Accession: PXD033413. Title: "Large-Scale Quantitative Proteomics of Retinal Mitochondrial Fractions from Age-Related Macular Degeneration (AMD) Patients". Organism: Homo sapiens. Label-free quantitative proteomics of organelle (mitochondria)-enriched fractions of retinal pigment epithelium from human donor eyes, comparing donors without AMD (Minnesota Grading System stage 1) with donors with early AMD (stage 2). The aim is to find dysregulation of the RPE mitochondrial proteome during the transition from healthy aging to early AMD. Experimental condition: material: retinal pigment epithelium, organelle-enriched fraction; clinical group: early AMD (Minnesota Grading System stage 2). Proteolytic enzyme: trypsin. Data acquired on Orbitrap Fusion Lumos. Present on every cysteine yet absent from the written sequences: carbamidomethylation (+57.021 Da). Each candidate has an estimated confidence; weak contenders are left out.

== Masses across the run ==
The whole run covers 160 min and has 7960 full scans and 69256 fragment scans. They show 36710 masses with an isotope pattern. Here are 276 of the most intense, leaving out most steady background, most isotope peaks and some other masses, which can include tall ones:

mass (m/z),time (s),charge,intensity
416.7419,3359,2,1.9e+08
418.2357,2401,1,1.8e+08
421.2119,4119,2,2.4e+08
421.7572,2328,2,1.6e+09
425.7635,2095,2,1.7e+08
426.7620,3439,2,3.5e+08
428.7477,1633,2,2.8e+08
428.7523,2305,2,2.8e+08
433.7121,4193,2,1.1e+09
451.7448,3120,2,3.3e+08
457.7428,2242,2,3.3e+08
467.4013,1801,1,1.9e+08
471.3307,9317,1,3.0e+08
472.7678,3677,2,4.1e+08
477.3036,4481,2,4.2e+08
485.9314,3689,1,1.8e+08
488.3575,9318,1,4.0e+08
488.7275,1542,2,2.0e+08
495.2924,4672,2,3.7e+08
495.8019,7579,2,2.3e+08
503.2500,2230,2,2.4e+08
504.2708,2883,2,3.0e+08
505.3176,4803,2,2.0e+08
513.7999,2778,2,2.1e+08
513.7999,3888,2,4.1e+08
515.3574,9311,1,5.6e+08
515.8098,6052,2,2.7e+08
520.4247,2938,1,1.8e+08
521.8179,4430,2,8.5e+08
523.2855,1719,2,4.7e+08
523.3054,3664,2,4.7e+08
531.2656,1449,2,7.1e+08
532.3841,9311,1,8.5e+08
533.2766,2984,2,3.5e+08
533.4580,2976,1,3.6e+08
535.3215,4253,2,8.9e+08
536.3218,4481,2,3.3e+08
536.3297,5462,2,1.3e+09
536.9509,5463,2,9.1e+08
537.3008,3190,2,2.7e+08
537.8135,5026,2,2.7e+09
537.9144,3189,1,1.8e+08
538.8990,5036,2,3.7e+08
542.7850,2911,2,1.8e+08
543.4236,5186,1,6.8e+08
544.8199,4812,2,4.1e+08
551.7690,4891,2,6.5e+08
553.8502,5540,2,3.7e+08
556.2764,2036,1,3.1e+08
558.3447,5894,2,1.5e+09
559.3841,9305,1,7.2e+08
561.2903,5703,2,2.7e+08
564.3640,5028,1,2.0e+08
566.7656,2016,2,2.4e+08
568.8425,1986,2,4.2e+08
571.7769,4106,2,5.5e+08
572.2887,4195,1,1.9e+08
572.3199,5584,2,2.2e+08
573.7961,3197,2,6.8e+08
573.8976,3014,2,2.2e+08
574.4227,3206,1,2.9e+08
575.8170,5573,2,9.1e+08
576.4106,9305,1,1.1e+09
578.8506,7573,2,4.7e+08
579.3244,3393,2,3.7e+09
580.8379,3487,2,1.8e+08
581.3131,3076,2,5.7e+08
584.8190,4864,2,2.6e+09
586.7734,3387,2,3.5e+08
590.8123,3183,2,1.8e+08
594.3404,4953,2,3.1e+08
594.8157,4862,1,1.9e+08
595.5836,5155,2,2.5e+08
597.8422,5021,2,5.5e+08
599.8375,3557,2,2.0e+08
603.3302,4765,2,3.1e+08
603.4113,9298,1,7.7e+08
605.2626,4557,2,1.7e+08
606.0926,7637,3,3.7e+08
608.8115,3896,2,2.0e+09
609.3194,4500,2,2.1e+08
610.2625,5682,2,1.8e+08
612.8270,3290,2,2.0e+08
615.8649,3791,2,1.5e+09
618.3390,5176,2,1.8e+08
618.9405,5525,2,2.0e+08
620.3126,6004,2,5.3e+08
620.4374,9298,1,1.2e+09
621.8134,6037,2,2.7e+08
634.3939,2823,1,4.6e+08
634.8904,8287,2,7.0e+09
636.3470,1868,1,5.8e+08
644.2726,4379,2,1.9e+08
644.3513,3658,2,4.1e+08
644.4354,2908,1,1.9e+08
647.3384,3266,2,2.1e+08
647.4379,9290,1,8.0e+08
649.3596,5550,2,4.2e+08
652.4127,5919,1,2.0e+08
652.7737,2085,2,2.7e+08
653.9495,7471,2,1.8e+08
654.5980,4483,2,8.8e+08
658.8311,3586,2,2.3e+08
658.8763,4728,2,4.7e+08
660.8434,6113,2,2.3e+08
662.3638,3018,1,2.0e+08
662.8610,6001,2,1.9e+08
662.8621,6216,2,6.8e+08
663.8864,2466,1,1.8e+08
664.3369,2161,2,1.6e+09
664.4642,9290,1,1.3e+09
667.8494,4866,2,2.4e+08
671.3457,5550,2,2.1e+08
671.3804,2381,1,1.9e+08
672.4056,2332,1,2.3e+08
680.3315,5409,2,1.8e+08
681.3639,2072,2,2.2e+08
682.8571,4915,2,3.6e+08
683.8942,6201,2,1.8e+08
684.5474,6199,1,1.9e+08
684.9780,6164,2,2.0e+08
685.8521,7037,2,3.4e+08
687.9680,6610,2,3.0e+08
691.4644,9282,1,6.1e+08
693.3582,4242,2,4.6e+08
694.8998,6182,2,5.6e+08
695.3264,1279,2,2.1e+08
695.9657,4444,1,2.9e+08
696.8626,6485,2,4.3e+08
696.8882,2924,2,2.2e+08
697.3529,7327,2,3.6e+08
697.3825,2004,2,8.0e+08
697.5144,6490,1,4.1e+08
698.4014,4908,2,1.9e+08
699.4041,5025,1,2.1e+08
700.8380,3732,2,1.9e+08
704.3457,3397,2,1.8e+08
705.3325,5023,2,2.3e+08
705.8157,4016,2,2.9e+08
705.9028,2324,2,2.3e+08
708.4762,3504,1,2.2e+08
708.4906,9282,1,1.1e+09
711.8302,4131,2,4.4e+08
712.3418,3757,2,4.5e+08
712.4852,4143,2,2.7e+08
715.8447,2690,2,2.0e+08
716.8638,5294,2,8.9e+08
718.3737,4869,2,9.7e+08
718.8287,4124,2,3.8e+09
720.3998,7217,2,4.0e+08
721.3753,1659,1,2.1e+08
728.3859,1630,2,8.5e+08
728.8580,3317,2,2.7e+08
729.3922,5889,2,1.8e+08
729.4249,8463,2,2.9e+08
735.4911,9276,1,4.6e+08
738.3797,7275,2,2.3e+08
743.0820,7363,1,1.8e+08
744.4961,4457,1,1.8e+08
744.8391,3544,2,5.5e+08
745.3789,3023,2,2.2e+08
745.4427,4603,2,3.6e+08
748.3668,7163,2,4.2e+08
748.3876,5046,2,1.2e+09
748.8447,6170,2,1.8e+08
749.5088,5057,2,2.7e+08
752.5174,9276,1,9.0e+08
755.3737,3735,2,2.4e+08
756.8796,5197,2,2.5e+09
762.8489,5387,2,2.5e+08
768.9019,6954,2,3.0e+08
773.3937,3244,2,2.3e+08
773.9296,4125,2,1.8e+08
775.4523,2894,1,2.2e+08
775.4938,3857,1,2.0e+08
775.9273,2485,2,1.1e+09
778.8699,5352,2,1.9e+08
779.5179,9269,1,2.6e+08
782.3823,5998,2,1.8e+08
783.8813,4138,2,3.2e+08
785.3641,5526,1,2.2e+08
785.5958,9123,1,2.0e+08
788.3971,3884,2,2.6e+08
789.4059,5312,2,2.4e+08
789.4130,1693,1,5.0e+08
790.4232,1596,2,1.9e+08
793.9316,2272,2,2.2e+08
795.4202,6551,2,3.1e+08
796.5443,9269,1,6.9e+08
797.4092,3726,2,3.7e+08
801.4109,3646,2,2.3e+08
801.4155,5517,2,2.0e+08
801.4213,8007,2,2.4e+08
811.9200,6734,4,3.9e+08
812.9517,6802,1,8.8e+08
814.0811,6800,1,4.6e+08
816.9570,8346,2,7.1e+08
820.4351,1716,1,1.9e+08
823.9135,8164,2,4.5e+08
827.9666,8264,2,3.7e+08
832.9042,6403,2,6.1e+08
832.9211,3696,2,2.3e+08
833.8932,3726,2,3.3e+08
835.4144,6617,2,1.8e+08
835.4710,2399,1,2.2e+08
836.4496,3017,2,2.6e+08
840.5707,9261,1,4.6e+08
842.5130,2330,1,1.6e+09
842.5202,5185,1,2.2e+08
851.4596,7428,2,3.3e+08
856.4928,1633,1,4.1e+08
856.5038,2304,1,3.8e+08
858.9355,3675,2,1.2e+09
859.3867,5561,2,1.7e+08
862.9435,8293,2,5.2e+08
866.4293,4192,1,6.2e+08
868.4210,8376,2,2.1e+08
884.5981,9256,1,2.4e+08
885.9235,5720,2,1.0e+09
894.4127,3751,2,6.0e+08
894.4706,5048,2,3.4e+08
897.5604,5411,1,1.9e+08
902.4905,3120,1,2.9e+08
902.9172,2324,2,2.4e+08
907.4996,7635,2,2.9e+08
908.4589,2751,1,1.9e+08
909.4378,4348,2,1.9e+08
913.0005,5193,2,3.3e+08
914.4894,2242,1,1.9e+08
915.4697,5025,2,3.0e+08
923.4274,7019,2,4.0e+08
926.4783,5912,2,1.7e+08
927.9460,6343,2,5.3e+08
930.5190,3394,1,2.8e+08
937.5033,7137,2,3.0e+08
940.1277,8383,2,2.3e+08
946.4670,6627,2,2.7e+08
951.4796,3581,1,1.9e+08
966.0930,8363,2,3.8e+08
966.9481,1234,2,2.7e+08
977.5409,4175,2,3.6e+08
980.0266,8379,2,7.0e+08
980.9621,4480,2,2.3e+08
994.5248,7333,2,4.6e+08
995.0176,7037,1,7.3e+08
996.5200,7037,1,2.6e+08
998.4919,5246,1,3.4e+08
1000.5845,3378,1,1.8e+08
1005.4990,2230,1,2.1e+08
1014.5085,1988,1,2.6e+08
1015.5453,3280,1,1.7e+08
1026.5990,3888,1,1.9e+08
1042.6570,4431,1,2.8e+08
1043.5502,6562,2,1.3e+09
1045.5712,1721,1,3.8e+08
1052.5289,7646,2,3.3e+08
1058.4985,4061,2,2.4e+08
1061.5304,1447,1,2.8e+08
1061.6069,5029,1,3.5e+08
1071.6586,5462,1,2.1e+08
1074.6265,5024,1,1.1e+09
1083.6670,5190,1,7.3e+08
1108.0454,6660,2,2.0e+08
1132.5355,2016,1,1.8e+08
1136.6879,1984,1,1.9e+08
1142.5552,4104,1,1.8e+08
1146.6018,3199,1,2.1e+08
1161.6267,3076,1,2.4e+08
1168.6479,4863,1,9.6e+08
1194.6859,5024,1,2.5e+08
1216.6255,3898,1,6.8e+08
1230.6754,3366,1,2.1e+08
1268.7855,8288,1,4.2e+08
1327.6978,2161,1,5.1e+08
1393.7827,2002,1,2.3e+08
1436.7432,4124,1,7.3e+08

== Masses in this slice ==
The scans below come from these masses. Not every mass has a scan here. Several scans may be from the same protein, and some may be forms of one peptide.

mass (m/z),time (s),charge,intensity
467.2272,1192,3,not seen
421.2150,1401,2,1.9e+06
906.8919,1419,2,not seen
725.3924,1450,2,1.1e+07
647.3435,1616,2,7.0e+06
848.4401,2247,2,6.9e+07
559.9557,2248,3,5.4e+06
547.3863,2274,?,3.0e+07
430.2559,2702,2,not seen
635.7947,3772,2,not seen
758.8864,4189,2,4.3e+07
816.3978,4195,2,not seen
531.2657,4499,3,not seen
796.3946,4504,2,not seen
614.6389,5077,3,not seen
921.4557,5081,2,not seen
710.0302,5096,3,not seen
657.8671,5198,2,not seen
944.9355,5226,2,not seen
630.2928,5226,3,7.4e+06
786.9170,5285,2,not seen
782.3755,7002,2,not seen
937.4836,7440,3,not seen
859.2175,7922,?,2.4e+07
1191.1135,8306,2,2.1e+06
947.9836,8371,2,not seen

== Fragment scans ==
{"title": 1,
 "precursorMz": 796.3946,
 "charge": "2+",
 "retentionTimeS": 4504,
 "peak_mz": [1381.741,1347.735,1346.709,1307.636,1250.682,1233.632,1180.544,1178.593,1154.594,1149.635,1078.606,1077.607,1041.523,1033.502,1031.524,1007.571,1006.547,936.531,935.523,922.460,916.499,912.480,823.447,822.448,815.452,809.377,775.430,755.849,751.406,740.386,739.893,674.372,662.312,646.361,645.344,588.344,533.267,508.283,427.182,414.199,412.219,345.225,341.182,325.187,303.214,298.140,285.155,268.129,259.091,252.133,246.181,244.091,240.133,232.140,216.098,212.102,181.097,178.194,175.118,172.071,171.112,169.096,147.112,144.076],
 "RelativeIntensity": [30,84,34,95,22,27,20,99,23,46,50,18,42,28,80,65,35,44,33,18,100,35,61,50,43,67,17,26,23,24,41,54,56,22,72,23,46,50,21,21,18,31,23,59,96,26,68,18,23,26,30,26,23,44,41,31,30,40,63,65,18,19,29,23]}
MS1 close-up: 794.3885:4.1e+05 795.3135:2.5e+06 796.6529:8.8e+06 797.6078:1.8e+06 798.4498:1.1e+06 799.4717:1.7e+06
Explained peaks: 144.076 -> a2; 172.071 -> b2; 175.118 -> y1; 232.140 -> y2; 268.129 -> b3-NH3; 285.155 -> b3; 345.225 -> y3; 414.199 -> b4; 508.283 -> y4; 645.344 -> y5; 815.452 -> y7; 916.499 -> y8; 1031.524 -> y9; 1178.593 -> y10; 1307.636 -> y11
Peptide: NGLEFDTGIHYIGR (almost certain, 99%)
Protein: All-trans-retinol 13,14-reductase (RETSAT, Q6NUM9)

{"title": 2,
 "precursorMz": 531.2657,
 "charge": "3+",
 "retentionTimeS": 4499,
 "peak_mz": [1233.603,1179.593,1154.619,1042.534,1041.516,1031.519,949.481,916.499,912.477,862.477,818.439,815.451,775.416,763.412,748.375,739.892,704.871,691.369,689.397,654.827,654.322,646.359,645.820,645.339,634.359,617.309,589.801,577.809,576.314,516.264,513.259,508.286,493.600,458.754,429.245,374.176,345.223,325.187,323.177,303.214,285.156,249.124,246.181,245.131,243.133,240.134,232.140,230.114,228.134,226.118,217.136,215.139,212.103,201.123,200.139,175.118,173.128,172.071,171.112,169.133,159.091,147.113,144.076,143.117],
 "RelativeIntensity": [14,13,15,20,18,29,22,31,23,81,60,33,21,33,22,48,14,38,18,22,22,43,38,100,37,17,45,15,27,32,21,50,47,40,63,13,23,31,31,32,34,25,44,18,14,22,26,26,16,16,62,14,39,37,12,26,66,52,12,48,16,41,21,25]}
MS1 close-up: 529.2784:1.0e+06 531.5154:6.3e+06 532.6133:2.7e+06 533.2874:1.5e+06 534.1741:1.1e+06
Same neutral mass as scan 1, in a different charge state and at about the same time. The peaks in common include that scan's y1, y2, y3, y4, y5, y7, y8 and y9.
Explained peaks: 144.076 -> a2; 172.071 -> b2; 175.118 -> y1; 232.140 -> y2; 285.156 -> b3; 323.177 -> y5++; 345.223 -> y3; 458.754 -> y8++; 508.286 -> y4; 516.264 -> y9++; 589.801 -> y10++; 645.339 -> y5; 654.322 -> y11++; 654.827 -> y11++ M+1; 815.451 -> y7; 916.499 -> y8; 1031.519 -> y9
Peptide: NGLEFDTGIHYIGR (almost certain, 99%)
Protein: All-trans-retinol 13,14-reductase (RETSAT, Q6NUM9)
Further peaks fit a co-eluting peptide: LPNLLEHESLAEVK, charge 3, m/z 531.29; its peaks: 147.113 -> y1; 246.181 -> y2; 325.187 -> b3; 775.416 -> y7; 912.477 -> y8; 1041.516 -> y9

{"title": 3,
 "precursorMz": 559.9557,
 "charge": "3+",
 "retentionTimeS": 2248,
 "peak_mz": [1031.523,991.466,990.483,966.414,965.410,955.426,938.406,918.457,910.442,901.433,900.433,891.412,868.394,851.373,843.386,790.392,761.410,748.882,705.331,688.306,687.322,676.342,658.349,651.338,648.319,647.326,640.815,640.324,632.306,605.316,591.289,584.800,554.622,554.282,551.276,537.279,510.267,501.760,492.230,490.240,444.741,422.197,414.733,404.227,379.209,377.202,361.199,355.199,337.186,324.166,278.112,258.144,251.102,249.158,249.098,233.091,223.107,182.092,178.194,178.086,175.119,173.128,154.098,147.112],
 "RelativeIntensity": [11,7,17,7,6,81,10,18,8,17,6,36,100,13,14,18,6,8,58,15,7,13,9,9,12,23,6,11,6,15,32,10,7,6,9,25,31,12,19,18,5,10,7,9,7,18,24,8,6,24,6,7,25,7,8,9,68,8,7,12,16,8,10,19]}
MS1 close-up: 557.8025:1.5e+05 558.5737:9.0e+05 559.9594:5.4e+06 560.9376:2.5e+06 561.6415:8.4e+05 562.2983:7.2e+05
Explained peaks: 147.112 -> y1; 182.092 -> b2-H2O; 258.144 -> y2-H2O; 324.166 -> b6++; 377.202 -> y3; 379.209 -> internal IQH; 444.741 -> b8++; 492.230 -> y4; 501.760 -> b9++; 510.267 -> b5; 537.279 -> b10++; 554.282 -> precursor-NH3+++; 554.622 -> precursor-NH3+++ M+1; 584.800 -> y10++; 605.316 -> y5; 640.324 -> y11-NH3++; 647.326 -> b6; 651.338 -> b12++; 658.349 -> y6-H2O; 676.342 -> y6; 790.392 -> y7; 900.433 -> y8-H2O; 901.433 -> y8-NH3; 918.457 -> y8; 1031.523 -> y9
Peptide: QAS(-18.01)IQHIQNAIDTEK (more likely than not, 75%)
Protein: ATP synthase peripheral stalk subunit b, mitochondrial (ATP5PB, P24539), if the peptide is right

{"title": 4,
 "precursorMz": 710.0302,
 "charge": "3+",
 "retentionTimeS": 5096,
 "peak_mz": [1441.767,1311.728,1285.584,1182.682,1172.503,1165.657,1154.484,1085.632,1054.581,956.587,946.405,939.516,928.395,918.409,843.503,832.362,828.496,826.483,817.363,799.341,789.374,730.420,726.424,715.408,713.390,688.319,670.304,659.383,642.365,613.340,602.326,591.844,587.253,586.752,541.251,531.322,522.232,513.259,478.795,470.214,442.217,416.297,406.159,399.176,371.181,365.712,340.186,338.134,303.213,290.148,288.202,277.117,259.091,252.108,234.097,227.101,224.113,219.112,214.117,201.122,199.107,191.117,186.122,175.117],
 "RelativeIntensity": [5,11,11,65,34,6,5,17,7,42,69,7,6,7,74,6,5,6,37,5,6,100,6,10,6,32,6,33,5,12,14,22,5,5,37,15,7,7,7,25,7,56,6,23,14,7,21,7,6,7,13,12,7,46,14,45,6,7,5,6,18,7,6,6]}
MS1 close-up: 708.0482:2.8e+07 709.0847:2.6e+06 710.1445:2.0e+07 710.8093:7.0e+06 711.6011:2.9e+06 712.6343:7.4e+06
Explained peaks: 191.117 -> internal FA-CO; 199.107 -> internal EP-CO; 219.112 -> internal FA; 224.113 -> a3; 227.101 -> internal EP; 234.097 -> b3-H2O; 252.108 -> b3; 259.091 -> internal EE; 277.117 -> internal FE; 290.148 -> internal FAA; 303.213 -> y2; 340.186 -> internal PEL; 365.712 -> y6++; 371.181 -> a4; 399.176 -> b4; 406.159 -> internal FEE; 416.297 -> y3; 442.217 -> a5; 470.214 -> b5; 478.795 -> y8++; 513.259 -> a6; 522.232 -> b10++; 531.322 -> y4; 541.251 -> b6; 586.752 -> b11++; 587.253 -> b11++ M+1; 591.844 -> y10++; 659.383 -> y5; 670.304 -> b7-H2O; 688.319 -> b7; 713.390 -> y6-NH3; 730.420 -> y6; 817.363 -> b8; 826.483 -> y7-NH3; 843.503 -> y7; 918.409 -> a9; 928.395 -> b9-H2O; 946.405 -> b9; 956.587 -> y8; 1085.632 -> y9; 1154.484 -> b11-H2O; 1165.657 -> y10-NH3; 1172.503 -> b11; 1182.682 -> y10; 1285.584 -> b12; 1311.728 -> y11
Peptide: GGHFAAFEEPELLAQDIRK (almost certain, 99%)
Protein: Epoxide hydrolase 1 (EPHX1, P07099)

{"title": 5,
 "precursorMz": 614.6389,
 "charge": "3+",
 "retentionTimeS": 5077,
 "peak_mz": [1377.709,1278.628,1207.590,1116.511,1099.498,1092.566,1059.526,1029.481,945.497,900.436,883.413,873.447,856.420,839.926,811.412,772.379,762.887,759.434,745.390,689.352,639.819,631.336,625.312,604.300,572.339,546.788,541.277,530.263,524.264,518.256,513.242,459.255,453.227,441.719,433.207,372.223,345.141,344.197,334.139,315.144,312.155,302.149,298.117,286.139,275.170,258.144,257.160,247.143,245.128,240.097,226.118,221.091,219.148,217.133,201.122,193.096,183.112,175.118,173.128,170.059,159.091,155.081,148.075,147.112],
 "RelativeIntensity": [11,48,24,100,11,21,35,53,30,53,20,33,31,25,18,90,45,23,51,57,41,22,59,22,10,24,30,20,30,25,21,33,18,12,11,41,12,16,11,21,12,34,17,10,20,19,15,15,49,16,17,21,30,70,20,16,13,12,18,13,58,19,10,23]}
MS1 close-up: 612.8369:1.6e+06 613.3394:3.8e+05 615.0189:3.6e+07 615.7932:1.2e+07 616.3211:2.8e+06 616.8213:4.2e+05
Explained peaks: 147.112 -> y1; 193.096 -> a2; 221.091 -> b2; 257.160 -> y2-H2O; 258.144 -> y2-NH3; 275.170 -> y2; 286.139 -> internal VAD; 302.149 -> internal GPF; 334.139 -> internal ADF; 344.197 -> internal PFV; 433.207 -> internal FVAD; 518.256 -> y4; 530.263 -> internal PFVAD; 541.277 -> y14+++; 546.788 -> y9++; 604.300 -> y10++; 631.336 -> y5; 639.819 -> y11++; 689.352 -> y12++; 759.434 -> y6; 762.887 -> y13++; 811.412 -> y14++; 839.926 -> y15++; 945.497 -> y8; 1092.566 -> y9; 1207.590 -> y10; 1278.628 -> y11; 1377.709 -> y12
Peptide: YGPFVADFADKLNEQK (almost certain, 99%)
Protein: ATP synthase peripheral stalk subunit b, mitochondrial (ATP5PB, P24539)

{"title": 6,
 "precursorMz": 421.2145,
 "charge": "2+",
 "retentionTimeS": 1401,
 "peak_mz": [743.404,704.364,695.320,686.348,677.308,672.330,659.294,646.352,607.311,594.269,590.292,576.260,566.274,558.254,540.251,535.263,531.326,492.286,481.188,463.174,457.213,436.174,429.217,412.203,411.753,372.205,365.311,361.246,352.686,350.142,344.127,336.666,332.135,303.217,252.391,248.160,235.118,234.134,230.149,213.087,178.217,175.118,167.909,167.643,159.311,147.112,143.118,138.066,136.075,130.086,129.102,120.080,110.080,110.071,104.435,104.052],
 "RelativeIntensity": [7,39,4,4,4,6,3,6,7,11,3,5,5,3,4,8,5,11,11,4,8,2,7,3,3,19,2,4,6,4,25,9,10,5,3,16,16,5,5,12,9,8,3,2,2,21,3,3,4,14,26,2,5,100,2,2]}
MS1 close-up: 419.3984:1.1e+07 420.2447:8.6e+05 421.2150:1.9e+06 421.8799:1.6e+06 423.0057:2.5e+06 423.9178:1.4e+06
Explained peaks: 104.052 -> imm(M); 110.071 -> imm(H); 129.102 -> y1-H2O; 130.086 -> y1-NH3; 147.112 -> y1; 213.087 -> internal PD; 230.149 -> y2-H2O; 235.118 -> b2; 248.160 -> y2; 332.135 -> b3-H2O; 344.127 -> internal PDM; 350.142 -> b3; 352.686 -> y6++; 361.246 -> y3; 457.213 -> internal PDML; 463.174 -> b4-H2O; 481.188 -> b4; 492.286 -> y4; 566.274 -> a5; 576.260 -> b5-H2O; 590.292 -> y5-NH3; 594.269 -> b5; 607.311 -> y5; 677.308 -> b6-H2O; 686.348 -> y6-H2O; 695.320 -> b6; 704.364 -> y6
Peptide: HPDMLTK (almost certain, 99%)
Protein: Carboxypeptidase B2 (CPB2, Q96IY4)

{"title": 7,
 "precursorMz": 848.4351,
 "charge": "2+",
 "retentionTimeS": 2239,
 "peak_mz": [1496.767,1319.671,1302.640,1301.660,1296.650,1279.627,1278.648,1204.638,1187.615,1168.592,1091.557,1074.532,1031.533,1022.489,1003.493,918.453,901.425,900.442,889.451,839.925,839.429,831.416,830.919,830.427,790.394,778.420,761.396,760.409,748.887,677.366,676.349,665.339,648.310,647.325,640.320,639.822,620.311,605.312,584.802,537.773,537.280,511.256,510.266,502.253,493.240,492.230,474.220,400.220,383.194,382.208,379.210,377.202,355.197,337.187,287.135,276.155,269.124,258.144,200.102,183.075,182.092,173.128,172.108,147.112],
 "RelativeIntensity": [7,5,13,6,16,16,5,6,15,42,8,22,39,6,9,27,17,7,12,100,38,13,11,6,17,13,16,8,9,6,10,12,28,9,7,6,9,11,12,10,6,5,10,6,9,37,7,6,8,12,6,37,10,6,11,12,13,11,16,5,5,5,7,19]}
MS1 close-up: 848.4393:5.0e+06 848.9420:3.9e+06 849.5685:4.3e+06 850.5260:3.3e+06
Explained peaks: 147.112 -> y1; 172.108 -> a2; 182.092 -> b2-H2O; 183.075 -> b2-NH3; 200.102 -> b2; 258.144 -> y2-H2O; 269.124 -> b3-H2O; 276.155 -> y2; 287.135 -> b3; 377.202 -> y3; 379.210 -> internal IQH; 382.208 -> b4-H2O; 383.194 -> b4-NH3; 400.220 -> b4; 474.220 -> y4-H2O; 492.230 -> y4; 502.253 -> b9-NH3++; 510.266 -> b5-H2O; 511.256 -> b5-NH3; 537.280 -> b10-H2O++; 537.773 -> b10-NH3++; 584.802 -> y10++; 605.312 -> y5; 639.822 -> y11-H2O++; 640.320 -> y11-NH3++; 647.325 -> b6-H2O; 648.310 -> b6-NH3; 665.339 -> b6; 676.349 -> y6; 748.887 -> y13++; 760.409 -> b7-H2O; 761.396 -> b7-NH3; 778.420 -> b7; 790.394 -> y7; 839.429 -> precursor-H2O++; 839.925 -> precursor-NH3++; 889.451 -> b8-NH3; 900.442 -> y8-H2O; 901.425 -> y8-NH3; 918.453 -> y8; 1003.493 -> b9-NH3; 1031.533 -> y9; 1074.532 -> b10-NH3; 1091.557 -> b10; 1168.592 -> y10; 1187.615 -> b11-NH3; 1204.638 -> b11; 1278.648 -> y11-H2O; 1279.627 -> y11-NH3; 1296.650 -> y11; 1301.660 -> b12-H2O; 1302.640 -> b12-NH3; 1319.671 -> b12; 1496.767 -> y13
Peptide: QASIQHIQNAIDTEK (almost certain, 99%)
Protein: ATP synthase peripheral stalk subunit b, mitochondrial (ATP5PB, P24539)

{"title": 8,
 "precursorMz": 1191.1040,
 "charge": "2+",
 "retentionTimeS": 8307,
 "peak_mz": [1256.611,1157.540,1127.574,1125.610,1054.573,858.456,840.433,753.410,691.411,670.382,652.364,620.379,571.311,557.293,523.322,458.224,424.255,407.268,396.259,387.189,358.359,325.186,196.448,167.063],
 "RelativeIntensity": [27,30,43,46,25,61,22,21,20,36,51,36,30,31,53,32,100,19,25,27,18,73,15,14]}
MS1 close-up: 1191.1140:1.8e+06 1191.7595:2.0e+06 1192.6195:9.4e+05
Explained peaks: 325.186 -> internal PLN; 387.189 -> b4; 407.268 -> internal PVPL; 424.255 -> internal VPLN; 523.322 -> internal PLNVV; 571.311 -> b6; 620.379 -> internal PVPLNV; 652.364 -> b7-H2O; 670.382 -> b7; 840.433 -> y8-H2O; 858.456 -> y8; 1054.573 -> y10; 1125.610 -> y11; 1157.540 -> b11; 1256.611 -> b12
Peptide: LSDALAVEDDQVAPVPLNVVETS (highly likely, 90%)
Protein: Kinectin (KTN1, Q86UP2)

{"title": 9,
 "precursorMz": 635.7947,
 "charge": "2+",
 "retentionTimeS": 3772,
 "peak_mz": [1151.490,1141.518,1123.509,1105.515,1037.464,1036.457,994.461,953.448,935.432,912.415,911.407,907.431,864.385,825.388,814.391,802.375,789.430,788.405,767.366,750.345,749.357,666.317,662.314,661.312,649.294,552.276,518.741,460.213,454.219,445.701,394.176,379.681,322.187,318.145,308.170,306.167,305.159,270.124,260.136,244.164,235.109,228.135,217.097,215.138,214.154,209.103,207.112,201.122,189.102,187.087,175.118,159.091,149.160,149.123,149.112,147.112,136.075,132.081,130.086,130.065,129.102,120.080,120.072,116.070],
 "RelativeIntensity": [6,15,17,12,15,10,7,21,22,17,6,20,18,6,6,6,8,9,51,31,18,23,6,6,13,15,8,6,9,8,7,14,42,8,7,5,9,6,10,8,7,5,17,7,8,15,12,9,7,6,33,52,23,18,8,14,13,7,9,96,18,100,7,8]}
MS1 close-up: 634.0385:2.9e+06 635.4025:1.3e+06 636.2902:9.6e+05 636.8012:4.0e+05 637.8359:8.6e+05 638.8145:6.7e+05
Explained peaks: 120.080 -> imm(F); 159.091 -> imm(W); 175.118 -> y1; 207.112 -> a2; 217.097 -> b2-H2O; 235.109 -> b2; 270.124 -> internal T(-18.01)W; 305.159 -> y2-NH3; 318.145 -> b3; 322.187 -> y2; 518.741 -> y8++; 552.276 -> y4; 649.294 -> y5-NH3; 666.317 -> y5; 749.357 -> y6-H2O; 750.345 -> y6-NH3; 767.366 -> y6; 935.432 -> y7-H2O; 953.448 -> y7; 1105.515 -> y9-H2O; 1123.509 -> y9
Peptide: FST(-18.01)WTNTEFR (more likely than not, 70%); or FS(-18.01)TWTNTEFR (less likely, 10%); or FSTWT(-18.01)NTEFR (less likely, 5%)
Protein: Epoxide hydrolase 1 (EPHX1, P07099)

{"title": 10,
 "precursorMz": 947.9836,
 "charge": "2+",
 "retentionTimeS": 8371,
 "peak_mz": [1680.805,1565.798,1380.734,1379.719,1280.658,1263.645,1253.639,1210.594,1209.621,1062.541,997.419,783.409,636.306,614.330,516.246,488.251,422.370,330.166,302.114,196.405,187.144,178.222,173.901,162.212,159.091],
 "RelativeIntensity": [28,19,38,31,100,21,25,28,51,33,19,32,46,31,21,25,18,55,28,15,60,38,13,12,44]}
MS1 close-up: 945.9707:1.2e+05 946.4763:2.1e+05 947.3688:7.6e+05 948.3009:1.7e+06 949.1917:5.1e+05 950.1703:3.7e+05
Explained peaks: 159.091 -> imm(W); 187.144 -> a2; 302.114 -> internal DW; 330.166 -> b3; 488.251 -> a4; 516.246 -> b4; 614.330 -> y5; 783.409 -> y13++; 1062.541 -> y9; 1209.621 -> y10; 1263.645 -> b11-H2O; 1280.658 -> y11; 1379.719 -> y12; 1380.734 -> y12 M+1; 1565.798 -> y13; 1680.805 -> y14
Peptide: TIDWVAFAEIIPQNQK + a sodium ion in place of a proton (+21.982 Da) (site open) (about even, 40%)
Protein: ATP synthase peripheral stalk subunit d, mitochondrial (ATP5PD, O75947), if the peptide is right

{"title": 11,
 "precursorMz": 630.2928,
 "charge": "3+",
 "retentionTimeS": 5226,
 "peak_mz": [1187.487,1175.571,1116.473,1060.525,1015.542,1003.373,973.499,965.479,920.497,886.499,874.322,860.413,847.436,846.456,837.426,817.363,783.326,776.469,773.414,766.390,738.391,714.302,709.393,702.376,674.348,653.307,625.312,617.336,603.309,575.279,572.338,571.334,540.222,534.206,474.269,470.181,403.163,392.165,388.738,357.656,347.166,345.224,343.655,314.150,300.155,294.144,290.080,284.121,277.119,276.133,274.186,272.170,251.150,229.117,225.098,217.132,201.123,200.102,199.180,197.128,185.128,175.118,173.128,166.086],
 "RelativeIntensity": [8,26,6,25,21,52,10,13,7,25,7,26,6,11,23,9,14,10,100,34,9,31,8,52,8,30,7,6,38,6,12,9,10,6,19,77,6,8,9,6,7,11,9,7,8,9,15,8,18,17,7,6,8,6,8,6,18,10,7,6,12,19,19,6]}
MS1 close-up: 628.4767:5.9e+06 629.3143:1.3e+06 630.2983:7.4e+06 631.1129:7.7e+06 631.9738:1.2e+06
Explained peaks: 175.118 -> y1; 185.128 -> internal IA; 225.098 -> b2; 229.117 -> internal VE; 274.186 -> y2; 284.121 -> b5++; 290.080 -> internal CE; 300.155 -> internal AVE; 345.224 -> y3; 357.656 -> b6++; 403.163 -> internal CEI; 470.181 -> b4; 474.269 -> y4; 603.309 -> y5; 653.307 -> y11-NH3++; 702.376 -> y6; 714.302 -> b6; 773.414 -> y7; 886.499 -> y8; 1003.373 -> b8; 1015.542 -> y9; 1175.571 -> y10; 1187.487 -> b10
Peptide: HSMNPFCEIAVEEAVR (almost certain, 99%)
Protein: Electron transfer flavoprotein subunit beta (ETFB, P38117)
Further peaks fit a co-eluting peptide: SLSLGEVLDGDR, charge 2, m/z 630.82; its peaks: 201.123 -> b2; 347.166 -> y3; 575.279 -> y5; 674.348 -> y6; 860.413 -> y8; 973.499 -> y9; 1060.525 -> y10

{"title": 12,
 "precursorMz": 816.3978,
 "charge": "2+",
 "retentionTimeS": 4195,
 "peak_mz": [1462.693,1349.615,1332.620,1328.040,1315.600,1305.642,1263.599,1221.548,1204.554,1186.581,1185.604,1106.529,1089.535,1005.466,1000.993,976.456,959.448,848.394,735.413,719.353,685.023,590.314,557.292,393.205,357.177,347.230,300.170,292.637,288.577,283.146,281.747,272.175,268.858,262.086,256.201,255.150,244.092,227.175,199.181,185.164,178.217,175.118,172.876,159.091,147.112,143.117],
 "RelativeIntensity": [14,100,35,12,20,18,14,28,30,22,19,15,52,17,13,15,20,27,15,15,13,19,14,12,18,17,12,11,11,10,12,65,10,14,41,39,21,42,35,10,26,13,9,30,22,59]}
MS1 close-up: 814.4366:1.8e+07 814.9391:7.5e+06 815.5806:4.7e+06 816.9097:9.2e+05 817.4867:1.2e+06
Explained peaks: 147.112 -> y1; 159.091 -> imm(W); 272.175 -> a2; 300.170 -> b2; 347.230 -> y3; 357.177 -> internal LQD; 590.314 -> y5; 719.353 -> y6; 848.394 -> y7; 976.456 -> y8; 1089.535 -> y9; 1204.554 -> y10; 1315.600 -> y11-NH3; 1332.620 -> y11
Peptide: WLQDLQEENESLK (almost certain, 99%)
Protein: Kinectin (KTN1, Q86UP2)

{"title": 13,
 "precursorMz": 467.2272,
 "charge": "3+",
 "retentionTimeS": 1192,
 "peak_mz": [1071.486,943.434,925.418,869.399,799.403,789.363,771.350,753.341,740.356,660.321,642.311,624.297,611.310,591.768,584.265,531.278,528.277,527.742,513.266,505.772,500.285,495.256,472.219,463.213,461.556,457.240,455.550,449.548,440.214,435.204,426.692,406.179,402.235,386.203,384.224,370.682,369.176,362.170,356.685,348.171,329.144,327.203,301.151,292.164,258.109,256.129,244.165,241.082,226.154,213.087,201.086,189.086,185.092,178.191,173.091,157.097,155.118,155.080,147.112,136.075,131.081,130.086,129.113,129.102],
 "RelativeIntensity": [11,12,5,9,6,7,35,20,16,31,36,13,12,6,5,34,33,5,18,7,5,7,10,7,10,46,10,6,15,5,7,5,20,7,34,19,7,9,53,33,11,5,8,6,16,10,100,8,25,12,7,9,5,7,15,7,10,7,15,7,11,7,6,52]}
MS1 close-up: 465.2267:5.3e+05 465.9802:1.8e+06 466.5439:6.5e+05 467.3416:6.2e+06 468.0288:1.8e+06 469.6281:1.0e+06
Explained peaks: 129.102 -> y1-H2O; 130.086 -> y1-NH3; 147.112 -> y1; 155.080 -> internal AT-H2O; 173.091 -> internal AT; 185.092 -> b4-NH3++; 201.086 -> internal AE; 213.087 -> internal TE(-18.01); 226.154 -> y2-H2O; 241.082 -> internal E(-18.01)E; 244.165 -> y2; 256.129 -> b6-NH3++; 258.109 -> internal AEG; 301.151 -> internal GAAT; 327.203 -> y3-H2O; 329.144 -> internal AEGA; 362.170 -> b8-NH3++; 369.176 -> b4-NH3; 370.682 -> b8++; 384.224 -> y4-H2O; 386.203 -> b4; 402.235 -> y4; 426.692 -> b9-NH3++; 435.204 -> b9++; 440.214 -> b5-NH3; 457.240 -> b5; 461.556 -> precursor-NH3+++; 463.213 -> y9-H2O++; 472.219 -> y9++; 500.285 -> a6; 513.266 -> y5-H2O; 527.742 -> y11-NH3++; 528.277 -> b6; 531.278 -> y5; 591.768 -> y12-H2O++; 611.310 -> b7-H2O; 642.311 -> y6-H2O; 660.321 -> y6; 740.356 -> b8; 753.341 -> y7-H2O; 771.350 -> y7; 869.399 -> b9; 925.418 -> y9-H2O; 943.434 -> y9; 1071.486 -> y11
Peptide: KAEGAATE(-18.01)EEGTPK (about even, 45%); or KAEGAAT(-18.01)EEEGTPK (less likely, 25%); or KAEGAATEE(-18.01)EGTPK (less likely, 15%)
Protein: Brain acid soluble protein 1 (BASP1, P80723)

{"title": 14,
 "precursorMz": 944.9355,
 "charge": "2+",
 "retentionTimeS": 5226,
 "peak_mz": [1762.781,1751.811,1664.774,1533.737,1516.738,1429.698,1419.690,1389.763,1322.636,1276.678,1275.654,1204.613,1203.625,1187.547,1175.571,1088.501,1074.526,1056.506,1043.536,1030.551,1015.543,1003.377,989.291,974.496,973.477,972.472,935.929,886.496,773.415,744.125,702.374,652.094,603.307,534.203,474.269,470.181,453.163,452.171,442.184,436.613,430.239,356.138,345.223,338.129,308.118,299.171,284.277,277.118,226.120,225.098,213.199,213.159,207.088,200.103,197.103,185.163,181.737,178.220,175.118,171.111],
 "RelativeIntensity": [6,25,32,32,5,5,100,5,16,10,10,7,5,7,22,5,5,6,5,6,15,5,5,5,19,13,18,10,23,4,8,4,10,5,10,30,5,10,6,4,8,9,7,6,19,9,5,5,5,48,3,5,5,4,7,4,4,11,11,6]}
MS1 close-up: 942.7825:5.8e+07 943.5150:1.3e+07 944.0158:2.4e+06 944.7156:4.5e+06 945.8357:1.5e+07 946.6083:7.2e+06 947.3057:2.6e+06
Same neutral mass as scan 11, in a different charge state and at about the same time. Shared peaks include scan 11's y3, y4, y5, y6, y7, y8, y9 and y10.
Explained peaks: 171.111 -> internal AV; 175.118 -> y1; 197.103 -> a2; 207.088 -> b2-H2O; 225.098 -> b2; 338.129 -> b3-H2O; 345.223 -> y3; 356.138 -> b3; 442.184 -> a4; 452.171 -> b4-H2O; 470.181 -> b4; 474.269 -> y4; 534.203 -> internal PFCE; 603.307 -> y5; 702.374 -> y6; 773.415 -> y7; 886.496 -> y8; 935.929 -> precursor-H2O++; 1003.377 -> b8; 1015.543 -> y9; 1175.571 -> y10; 1322.636 -> y11; 1419.690 -> y12; 1533.737 -> y13; 1664.774 -> y14; 1751.811 -> y15
Peptide: HSMNPFCEIAVEEAVR (almost certain, 99%)
Protein: Electron transfer flavoprotein subunit beta (ETFB, P38117)

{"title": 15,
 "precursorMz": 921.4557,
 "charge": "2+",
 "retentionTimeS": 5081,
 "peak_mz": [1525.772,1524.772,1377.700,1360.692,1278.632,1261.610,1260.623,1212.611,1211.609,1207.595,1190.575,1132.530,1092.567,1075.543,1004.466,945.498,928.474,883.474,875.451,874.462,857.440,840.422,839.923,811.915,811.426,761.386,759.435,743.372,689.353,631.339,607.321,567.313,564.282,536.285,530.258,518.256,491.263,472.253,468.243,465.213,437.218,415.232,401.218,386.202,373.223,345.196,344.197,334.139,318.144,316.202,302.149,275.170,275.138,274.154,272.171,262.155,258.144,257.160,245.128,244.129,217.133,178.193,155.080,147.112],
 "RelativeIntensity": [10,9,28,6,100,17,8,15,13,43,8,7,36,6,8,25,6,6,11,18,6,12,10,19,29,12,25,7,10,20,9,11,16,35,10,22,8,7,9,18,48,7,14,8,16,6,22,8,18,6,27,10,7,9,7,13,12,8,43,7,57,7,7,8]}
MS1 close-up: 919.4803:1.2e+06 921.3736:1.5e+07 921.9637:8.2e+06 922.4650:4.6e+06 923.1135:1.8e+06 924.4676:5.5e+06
The same neutral mass as scan 5, at another charge and at about the same time. The peaks in common include scan 5's y6, y8, y9, y10, y11, y12, y12++ and y15++.
Explained peaks: 147.112 -> y1; 155.080 -> internal GP; 217.133 -> internal PF-CO; 244.129 -> internal DK; 245.128 -> internal PF; 257.160 -> y2-H2O; 258.144 -> y2-NH3; 275.170 -> y2; 302.149 -> internal GPF; 318.144 -> b3; 334.139 -> internal ADF; 344.197 -> internal PFV; 386.202 -> y3-H2O; 401.218 -> internal GPFV; 415.232 -> internal PFVA; 437.218 -> a4; 465.213 -> b4; 518.256 -> y4; 530.258 -> internal PFVAD; 536.285 -> a5; 564.282 -> b5; 631.339 -> y5; 689.353 -> y12++; 759.435 -> y6; 839.923 -> y15++; 840.422 -> y15++ M+1; 857.440 -> y7-NH3; 874.462 -> y7; 928.474 -> y8-NH3; 945.498 -> y8; 1075.543 -> y9-NH3; 1092.567 -> y9; 1190.575 -> y10-NH3; 1207.595 -> y10; 1260.623 -> y11-H2O; 1261.610 -> y11-NH3; 1278.632 -> y11; 1377.700 -> y12; 1524.772 -> y13; 1525.772 -> y13 M+1
Peptide: YGPFVADFADKLNEQK (almost certain, 99%)
Protein: ATP synthase peripheral stalk subunit b, mitochondrial (ATP5PB, P24539)

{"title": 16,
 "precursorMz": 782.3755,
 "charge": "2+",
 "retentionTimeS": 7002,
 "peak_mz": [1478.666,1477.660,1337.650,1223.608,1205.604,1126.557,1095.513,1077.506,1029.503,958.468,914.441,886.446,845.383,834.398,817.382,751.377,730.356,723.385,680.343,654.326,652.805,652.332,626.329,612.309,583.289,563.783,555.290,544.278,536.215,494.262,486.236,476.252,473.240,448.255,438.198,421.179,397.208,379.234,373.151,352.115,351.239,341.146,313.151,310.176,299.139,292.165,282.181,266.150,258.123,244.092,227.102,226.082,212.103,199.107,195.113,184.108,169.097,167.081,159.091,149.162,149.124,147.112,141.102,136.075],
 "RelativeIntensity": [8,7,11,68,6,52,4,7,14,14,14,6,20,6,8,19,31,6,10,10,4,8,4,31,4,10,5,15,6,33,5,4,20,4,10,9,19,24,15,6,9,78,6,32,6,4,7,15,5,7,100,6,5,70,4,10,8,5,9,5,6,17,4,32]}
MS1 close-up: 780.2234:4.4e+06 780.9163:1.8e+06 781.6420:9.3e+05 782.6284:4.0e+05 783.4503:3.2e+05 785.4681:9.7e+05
Explained peaks: 136.075 -> imm(Y); 141.102 -> internal PA-CO; 147.112 -> y1; 159.091 -> imm(W); 169.097 -> internal PA; 184.108 -> internal NP-CO; 195.113 -> internal PP; 199.107 -> a2; 212.103 -> internal NP; 226.082 -> internal EN-H2O; 227.102 -> b2; 244.092 -> internal EN; 258.123 -> internal WA; 266.150 -> internal PPA; 282.181 -> internal PAI; 292.165 -> y2-H2O; 310.176 -> y2; 313.151 -> a3; 341.146 -> b3; 373.151 -> internal DWA; 379.234 -> internal PPAI; 397.208 -> internal PAID; 438.198 -> b4; 473.240 -> y3; 486.236 -> internal AIDW; 494.262 -> internal PPAID; 536.215 -> internal DWAY; 544.278 -> y4; 563.783 -> y9++; 583.289 -> internal PAIDW; 612.309 -> y10++; 654.326 -> internal PAIDWA; 680.343 -> internal PPAIDW; 730.356 -> y5; 834.398 -> b8; 845.383 -> y6; 958.468 -> y7; 1029.503 -> y8; 1126.557 -> y9; 1205.604 -> y10-H2O; 1223.608 -> y10; 1337.650 -> y11
Peptide: PENPPAIDWAYYK (almost certain, 99%)
Protein: ATP synthase peripheral stalk subunit d, mitochondrial (ATP5PD, O75947)

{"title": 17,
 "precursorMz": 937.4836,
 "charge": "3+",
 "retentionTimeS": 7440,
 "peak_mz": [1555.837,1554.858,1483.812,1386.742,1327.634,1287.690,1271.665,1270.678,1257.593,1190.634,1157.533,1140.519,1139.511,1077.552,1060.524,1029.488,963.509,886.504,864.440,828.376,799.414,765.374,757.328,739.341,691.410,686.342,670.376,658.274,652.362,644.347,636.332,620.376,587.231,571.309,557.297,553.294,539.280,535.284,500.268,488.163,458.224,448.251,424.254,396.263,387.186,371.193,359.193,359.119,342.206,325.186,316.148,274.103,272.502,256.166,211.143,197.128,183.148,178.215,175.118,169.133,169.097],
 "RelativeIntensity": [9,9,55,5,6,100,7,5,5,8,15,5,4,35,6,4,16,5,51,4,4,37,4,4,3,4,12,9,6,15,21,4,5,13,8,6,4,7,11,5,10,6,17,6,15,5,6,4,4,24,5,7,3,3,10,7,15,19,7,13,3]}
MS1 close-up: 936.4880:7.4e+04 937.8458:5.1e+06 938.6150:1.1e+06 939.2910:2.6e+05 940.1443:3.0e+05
Relative to scan 8, this peptide measures about 429.24 Da heavier. Recurring here: scan 8's b4, b6, b7 and b11. Shifted by that mass: that scan's y8 to 1287.690 (y12 here), y10 to 1483.812 (y14 here), y11 to 1554.858 (y15 here).
Explained peaks: 169.097 -> internal AP; 169.133 -> internal PV-CO; 175.118 -> y1; 183.148 -> internal PL-CO; 197.128 -> internal PV; 211.143 -> internal PL; 256.166 -> internal ALA; 274.103 -> internal SDA; 316.148 -> b3; 325.186 -> internal PLN; 359.119 -> internal DDQ; 359.193 -> a4; 371.193 -> internal DALA; 387.186 -> b4; 424.254 -> internal VPLN; 448.251 -> y4; 488.163 -> internal EDDQ; 500.268 -> b5; 535.284 -> y5; 539.280 -> y10++; 553.294 -> b6-H2O; 571.309 -> b6; 620.376 -> internal PVPLNV; 636.332 -> y6; 644.347 -> y12++; 652.362 -> b7-H2O; 670.376 -> b7; 765.374 -> y7; 799.414 -> b8; 864.440 -> y8; 963.509 -> y9; 1060.524 -> y10-NH3; 1077.552 -> y10; 1139.511 -> b11-H2O; 1140.519 -> b11-H2O M+1; 1157.533 -> b11; 1190.634 -> y11; 1287.690 -> y12; 1327.634 -> b13; 1386.742 -> y13; 1483.812 -> y14; 1554.858 -> y15
Peptide: LSDALAVEDDQVAPVPLNVVETSSSVR (almost certain, 99%)
Protein: Kinectin (KTN1, Q86UP2)

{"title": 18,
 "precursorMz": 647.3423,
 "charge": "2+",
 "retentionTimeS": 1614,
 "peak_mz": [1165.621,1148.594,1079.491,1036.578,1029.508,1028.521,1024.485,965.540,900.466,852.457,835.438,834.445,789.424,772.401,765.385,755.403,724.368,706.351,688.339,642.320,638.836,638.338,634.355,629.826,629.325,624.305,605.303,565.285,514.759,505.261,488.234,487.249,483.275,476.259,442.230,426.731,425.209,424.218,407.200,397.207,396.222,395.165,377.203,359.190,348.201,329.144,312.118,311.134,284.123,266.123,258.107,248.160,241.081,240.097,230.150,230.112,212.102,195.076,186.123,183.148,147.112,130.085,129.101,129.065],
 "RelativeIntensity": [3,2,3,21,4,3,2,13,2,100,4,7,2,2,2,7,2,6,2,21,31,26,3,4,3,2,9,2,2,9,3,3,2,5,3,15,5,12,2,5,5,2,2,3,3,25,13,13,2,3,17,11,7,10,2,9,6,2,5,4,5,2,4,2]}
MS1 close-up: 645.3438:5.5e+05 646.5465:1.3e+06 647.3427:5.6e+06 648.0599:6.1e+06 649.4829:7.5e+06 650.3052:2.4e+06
Explained peaks: 129.101 -> y1-H2O; 130.085 -> y1-NH3; 147.112 -> y1; 230.112 -> a2; 230.150 -> y2-H2O; 240.097 -> b2-H2O; 241.081 -> b2-NH3; 248.160 -> y2; 258.107 -> b2; 266.123 -> internal HQ; 311.134 -> b3-H2O; 312.118 -> b3-NH3; 329.144 -> b3; 348.201 -> internal PLH; 359.190 -> y3-H2O; 377.203 -> y3; 395.165 -> internal HQE; 424.218 -> b4-H2O; 426.731 -> y7++; 442.230 -> b4; 476.259 -> internal PLHQ; 483.275 -> y8++; 487.249 -> y4-H2O; 488.234 -> y4-NH3; 505.261 -> y4; 514.759 -> b9-H2O++; 565.285 -> b10-H2O++; 605.303 -> internal PLHQE; 624.305 -> y5-H2O; 634.355 -> b6-H2O; 638.338 -> precursor-H2O++; 638.836 -> precursor-NH3++; 642.320 -> y5; 706.351 -> internal PLHQET; 755.403 -> y6; 772.401 -> b7-NH3; 789.424 -> b7; 834.445 -> y7-H2O; 835.438 -> y7-NH3; 852.457 -> y7; 965.540 -> y8; 1028.521 -> b9-H2O; 1029.508 -> b9-NH3; 1036.578 -> y9; 1148.594 -> y10-NH3; 1165.621 -> y10
Peptide: QEALPLHQETK (almost certain, 99%)
Protein: Kinectin (KTN1, Q86UP2)

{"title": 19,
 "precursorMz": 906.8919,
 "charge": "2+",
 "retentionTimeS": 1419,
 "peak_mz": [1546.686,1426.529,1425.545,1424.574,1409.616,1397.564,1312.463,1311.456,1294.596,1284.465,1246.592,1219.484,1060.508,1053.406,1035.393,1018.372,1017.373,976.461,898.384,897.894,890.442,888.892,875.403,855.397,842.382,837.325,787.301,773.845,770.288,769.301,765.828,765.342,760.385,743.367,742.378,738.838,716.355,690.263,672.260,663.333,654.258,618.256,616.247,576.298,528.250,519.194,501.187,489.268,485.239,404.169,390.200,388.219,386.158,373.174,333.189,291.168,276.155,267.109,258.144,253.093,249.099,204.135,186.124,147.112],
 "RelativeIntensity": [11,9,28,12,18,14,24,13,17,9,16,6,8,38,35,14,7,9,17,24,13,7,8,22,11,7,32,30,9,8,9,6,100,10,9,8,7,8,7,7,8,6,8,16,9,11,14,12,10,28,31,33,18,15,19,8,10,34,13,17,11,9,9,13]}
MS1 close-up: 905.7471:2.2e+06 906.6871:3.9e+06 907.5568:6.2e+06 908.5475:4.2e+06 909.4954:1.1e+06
Explained peaks: 147.112 -> y1; 249.099 -> b2-H2O; 253.093 -> internal HN(+0.98); 258.144 -> y2-H2O; 267.109 -> b2; 276.155 -> y2; 373.174 -> y3-NH3; 386.158 -> b3-H2O; 390.200 -> y3; 404.169 -> b3; 485.239 -> internal PSSVN; 489.268 -> y4; 501.187 -> b4-H2O; 519.194 -> b4; 576.298 -> y5; 654.258 -> b12-NH3++; 663.333 -> y6; 672.260 -> b6-H2O; 690.263 -> b6; 742.378 -> y7-H2O; 743.367 -> y7-NH3; 760.385 -> y7; 765.342 -> y14-NH3++; 773.845 -> y14++; 837.325 -> b7; 842.382 -> y15++; 875.403 -> y8; 897.894 -> precursor-H2O++; 898.384 -> precursor-NH3++; 976.461 -> y9; 1035.393 -> b9-H2O; 1053.406 -> b9; 1219.484 -> b11-H2O; 1294.596 -> y12; 1409.616 -> y13; 1546.686 -> y14
Peptide: EHHN(+0.98)GNFTDPSSVNEK (almost certain, 99%)
Protein: Vacuole membrane protein 1 (VMP1, Q96GC9)

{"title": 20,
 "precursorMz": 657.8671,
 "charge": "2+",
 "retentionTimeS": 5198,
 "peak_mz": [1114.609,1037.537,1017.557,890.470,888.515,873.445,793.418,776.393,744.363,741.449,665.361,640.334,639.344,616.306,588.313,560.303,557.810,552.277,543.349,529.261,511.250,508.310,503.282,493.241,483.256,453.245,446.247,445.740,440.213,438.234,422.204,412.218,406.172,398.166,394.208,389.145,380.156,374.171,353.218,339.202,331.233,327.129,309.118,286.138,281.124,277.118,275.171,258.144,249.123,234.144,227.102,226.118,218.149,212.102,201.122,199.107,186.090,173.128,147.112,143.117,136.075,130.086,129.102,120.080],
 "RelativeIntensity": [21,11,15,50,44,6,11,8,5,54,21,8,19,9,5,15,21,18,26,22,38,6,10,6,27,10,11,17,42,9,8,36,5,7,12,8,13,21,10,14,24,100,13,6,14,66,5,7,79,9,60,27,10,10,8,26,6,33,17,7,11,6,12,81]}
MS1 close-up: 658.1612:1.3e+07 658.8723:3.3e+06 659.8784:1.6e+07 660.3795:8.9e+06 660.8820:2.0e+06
Explained peaks: 120.080 -> imm(F); 129.102 -> y1-H2O; 130.086 -> y1-NH3; 147.112 -> y1; 173.128 -> a2; 201.122 -> b2; 234.144 -> y2; 374.171 -> internal PEF; 508.310 -> internal PTPLV; 543.349 -> y5; 557.810 -> y10++; 741.449 -> y7; 888.515 -> y8; 1017.557 -> y9; 1114.609 -> y10
Peptide: TVPEFPTPLVSK (almost certain, 99%)
Protein: Inward rectifier potassium channel 13 (KCNJ13, O60928)

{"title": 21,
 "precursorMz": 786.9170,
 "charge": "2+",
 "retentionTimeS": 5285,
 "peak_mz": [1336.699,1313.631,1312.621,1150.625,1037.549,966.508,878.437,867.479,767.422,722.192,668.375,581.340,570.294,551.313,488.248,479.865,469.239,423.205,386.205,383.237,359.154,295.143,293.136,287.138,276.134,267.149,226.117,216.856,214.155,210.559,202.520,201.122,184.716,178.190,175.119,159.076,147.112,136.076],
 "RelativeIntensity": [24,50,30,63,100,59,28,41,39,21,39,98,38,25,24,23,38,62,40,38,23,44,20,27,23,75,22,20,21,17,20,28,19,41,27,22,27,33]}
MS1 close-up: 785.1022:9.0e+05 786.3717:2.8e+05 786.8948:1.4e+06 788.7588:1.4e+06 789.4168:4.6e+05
Explained peaks: 147.112 -> y1; 267.149 -> a2; 276.134 -> internal FQ; 295.143 -> b2; 383.237 -> y3; 423.205 -> b3; 581.340 -> y5; 767.422 -> y6; 878.437 -> y7-NH3; 966.508 -> y8; 1037.549 -> y9; 1150.625 -> y10
Peptide: FFQLAAQWPTHVK (almost certain, 99%)
Protein: Phosphofurin acidic cluster sorting protein 1 (PACS1, Q6VY07)

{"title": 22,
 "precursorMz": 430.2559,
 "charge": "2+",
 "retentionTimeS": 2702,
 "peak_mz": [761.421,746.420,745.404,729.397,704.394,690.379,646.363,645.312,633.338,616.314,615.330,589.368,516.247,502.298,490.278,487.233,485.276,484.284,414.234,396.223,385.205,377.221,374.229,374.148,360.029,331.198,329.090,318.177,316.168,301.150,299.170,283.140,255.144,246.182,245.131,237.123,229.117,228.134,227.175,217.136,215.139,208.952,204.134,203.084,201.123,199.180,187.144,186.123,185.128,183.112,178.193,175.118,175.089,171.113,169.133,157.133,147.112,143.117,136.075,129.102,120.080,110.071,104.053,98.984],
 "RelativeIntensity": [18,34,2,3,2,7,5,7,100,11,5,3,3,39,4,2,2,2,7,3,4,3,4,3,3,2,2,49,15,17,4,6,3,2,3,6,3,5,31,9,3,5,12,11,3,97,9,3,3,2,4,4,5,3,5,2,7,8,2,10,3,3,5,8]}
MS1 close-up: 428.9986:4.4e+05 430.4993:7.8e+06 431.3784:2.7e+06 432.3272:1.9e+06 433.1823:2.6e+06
Explained peaks: 104.053 -> imm(M); 129.102 -> y1-H2O; 147.112 -> y1; 157.133 -> internal AI-CO; 175.089 -> internal MA-CO; 185.128 -> internal AI; 186.123 -> y2-H2O; 199.180 -> a2; 203.084 -> internal MA; 204.134 -> y2; 217.136 -> internal LM-CO; 227.175 -> b2; 228.134 -> internal IN; 245.131 -> internal LM; 299.170 -> internal AIN; 301.150 -> y3-NH3; 316.168 -> internal LMA; 318.177 -> y3; 414.234 -> y4-NH3; 485.276 -> y5-NH3; 502.298 -> y5; 616.314 -> y6-NH3; 633.338 -> y6; 729.397 -> y7-NH3; 746.420 -> y7
Peptide: ILMAINGK (almost certain, 99%)
Protein: Membrane-associated progesterone receptor component 1 (PGRMC1, O00264)

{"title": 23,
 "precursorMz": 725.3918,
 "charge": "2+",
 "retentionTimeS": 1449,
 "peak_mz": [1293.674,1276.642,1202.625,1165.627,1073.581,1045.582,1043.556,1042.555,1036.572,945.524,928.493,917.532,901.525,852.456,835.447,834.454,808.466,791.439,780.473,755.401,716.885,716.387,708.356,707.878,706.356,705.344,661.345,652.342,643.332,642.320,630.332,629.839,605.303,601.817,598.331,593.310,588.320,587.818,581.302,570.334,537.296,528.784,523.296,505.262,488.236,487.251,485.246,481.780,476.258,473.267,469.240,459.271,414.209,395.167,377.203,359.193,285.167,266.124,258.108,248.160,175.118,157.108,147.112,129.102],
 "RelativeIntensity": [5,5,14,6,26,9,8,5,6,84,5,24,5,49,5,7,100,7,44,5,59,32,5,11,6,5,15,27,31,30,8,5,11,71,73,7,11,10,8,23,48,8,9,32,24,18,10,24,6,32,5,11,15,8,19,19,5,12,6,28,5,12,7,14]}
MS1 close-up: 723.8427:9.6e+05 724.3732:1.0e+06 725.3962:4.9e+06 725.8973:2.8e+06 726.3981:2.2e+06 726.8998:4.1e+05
Against scan 18, this peptide measures about 156.10 Da heavier. The peaks in common include that scan's y2, y3, y4, y5, y6, y7, y9 and y10. Shifted by that mass: scan 18's b2 to 414.209 (b3 here), b3 to 485.246 (b4 here), b4 to 598.331 (b5 here), b7 to 945.524 (b8 here).
Explained peaks: 129.102 -> y1-H2O; 147.112 -> y1; 248.160 -> y2; 258.108 -> internal QE; 266.124 -> internal HQ; 285.167 -> b2; 359.193 -> y3-H2O; 377.203 -> y3; 395.167 -> internal HQE; 414.209 -> b3; 473.267 -> b8++; 476.258 -> internal PLHQ; 485.246 -> b4; 487.251 -> y4-H2O; 488.236 -> y4-NH3; 505.262 -> y4; 528.784 -> b9-NH3++; 537.296 -> b9++; 570.334 -> a5; 581.302 -> b5-NH3; 598.331 -> b5; 601.817 -> b10++; 605.303 -> internal PLHQE; 642.320 -> y5; 643.332 -> b11-H2O++; 652.342 -> b11++; 706.356 -> internal PLHQET; 716.387 -> precursor-H2O++; 716.885 -> precursor-NH3++; 755.401 -> y6; 780.473 -> a7; 791.439 -> b7-NH3; 808.466 -> b7; 852.456 -> y7; 917.532 -> a8; 928.493 -> b8-NH3; 945.524 -> b8; 1036.572 -> y9; 1045.582 -> a9; 1073.581 -> b9; 1165.627 -> y10; 1202.625 -> b10; 1276.642 -> y11-NH3; 1293.674 -> y11
Peptide: RQEALPLHQETK (almost certain, 99%)
Protein: Kinectin (KTN1, Q86UP2)

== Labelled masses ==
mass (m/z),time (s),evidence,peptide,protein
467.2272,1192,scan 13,KAEGAATE(-18.01)EEGTPK (site uncertain),BASP1
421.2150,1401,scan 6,HPDMLTK,CPB2
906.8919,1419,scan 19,EHHN(+0.98)GNFTDPSSVNEK,VMP1
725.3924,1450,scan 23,RQEALPLHQETK,KTN1
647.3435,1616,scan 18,QEALPLHQETK,KTN1
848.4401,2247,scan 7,QASIQHIQNAIDTEK,ATP5PB
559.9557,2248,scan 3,QAS(-18.01)IQHIQNAIDTEK (uncertain),"ATP5PB, if the peptide is right"
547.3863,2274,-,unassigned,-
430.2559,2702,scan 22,ILMAINGK,PGRMC1
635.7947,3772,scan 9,FST(-18.01)WTNTEFR (site uncertain),EPHX1
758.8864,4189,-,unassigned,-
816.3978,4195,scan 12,WLQDLQEENESLK,KTN1
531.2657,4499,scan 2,NGLEFDTGIHYIGR,RETSAT
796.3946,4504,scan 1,NGLEFDTGIHYIGR,RETSAT
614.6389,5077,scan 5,YGPFVADFADKLNEQK,ATP5PB
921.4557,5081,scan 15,YGPFVADFADKLNEQK,ATP5PB
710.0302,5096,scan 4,GGHFAAFEEPELLAQDIRK,EPHX1
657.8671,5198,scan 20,TVPEFPTPLVSK,KCNJ13
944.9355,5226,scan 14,HSMNPFCEIAVEEAVR,ETFB
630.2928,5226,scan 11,HSMNPFCEIAVEEAVR,ETFB
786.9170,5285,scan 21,FFQLAAQWPTHVK,PACS1
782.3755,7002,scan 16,PENPPAIDWAYYK,ATP5PD
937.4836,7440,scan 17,LSDALAVEDDQVAPVPLNVVETSSSVR,KTN1
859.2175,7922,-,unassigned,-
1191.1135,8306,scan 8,LSDALAVEDDQVAPVPLNVVETS,KTN1
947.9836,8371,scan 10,"TIDWVAFAEIIPQNQK plus a sodium ion in place of a proton (+21.982 Da), site not determined (only a guess)","ATP5PD, if the peptide is right"

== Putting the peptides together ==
- Scans 4 and 9: 2 peptides of Epoxide hydrolase 1 (EPHX1, P07099). These scans cover residues 329-338 and 429-447 of its 455 residues.
- Scans 5, 7 and 15: 2 peptides of ATP synthase peripheral stalk subunit b, mitochondrial (ATP5PB, P24539). These scans cover residues 116-131 and 140-154 of its 256 residues. Scan 3 may belong here too.
- Scans 8, 12, 17, 18 and 23: 5 peptides of Kinectin (KTN1, Q86UP2). These scans cover residues 86-112, 190-201 and 896-908 of its 1357 residues.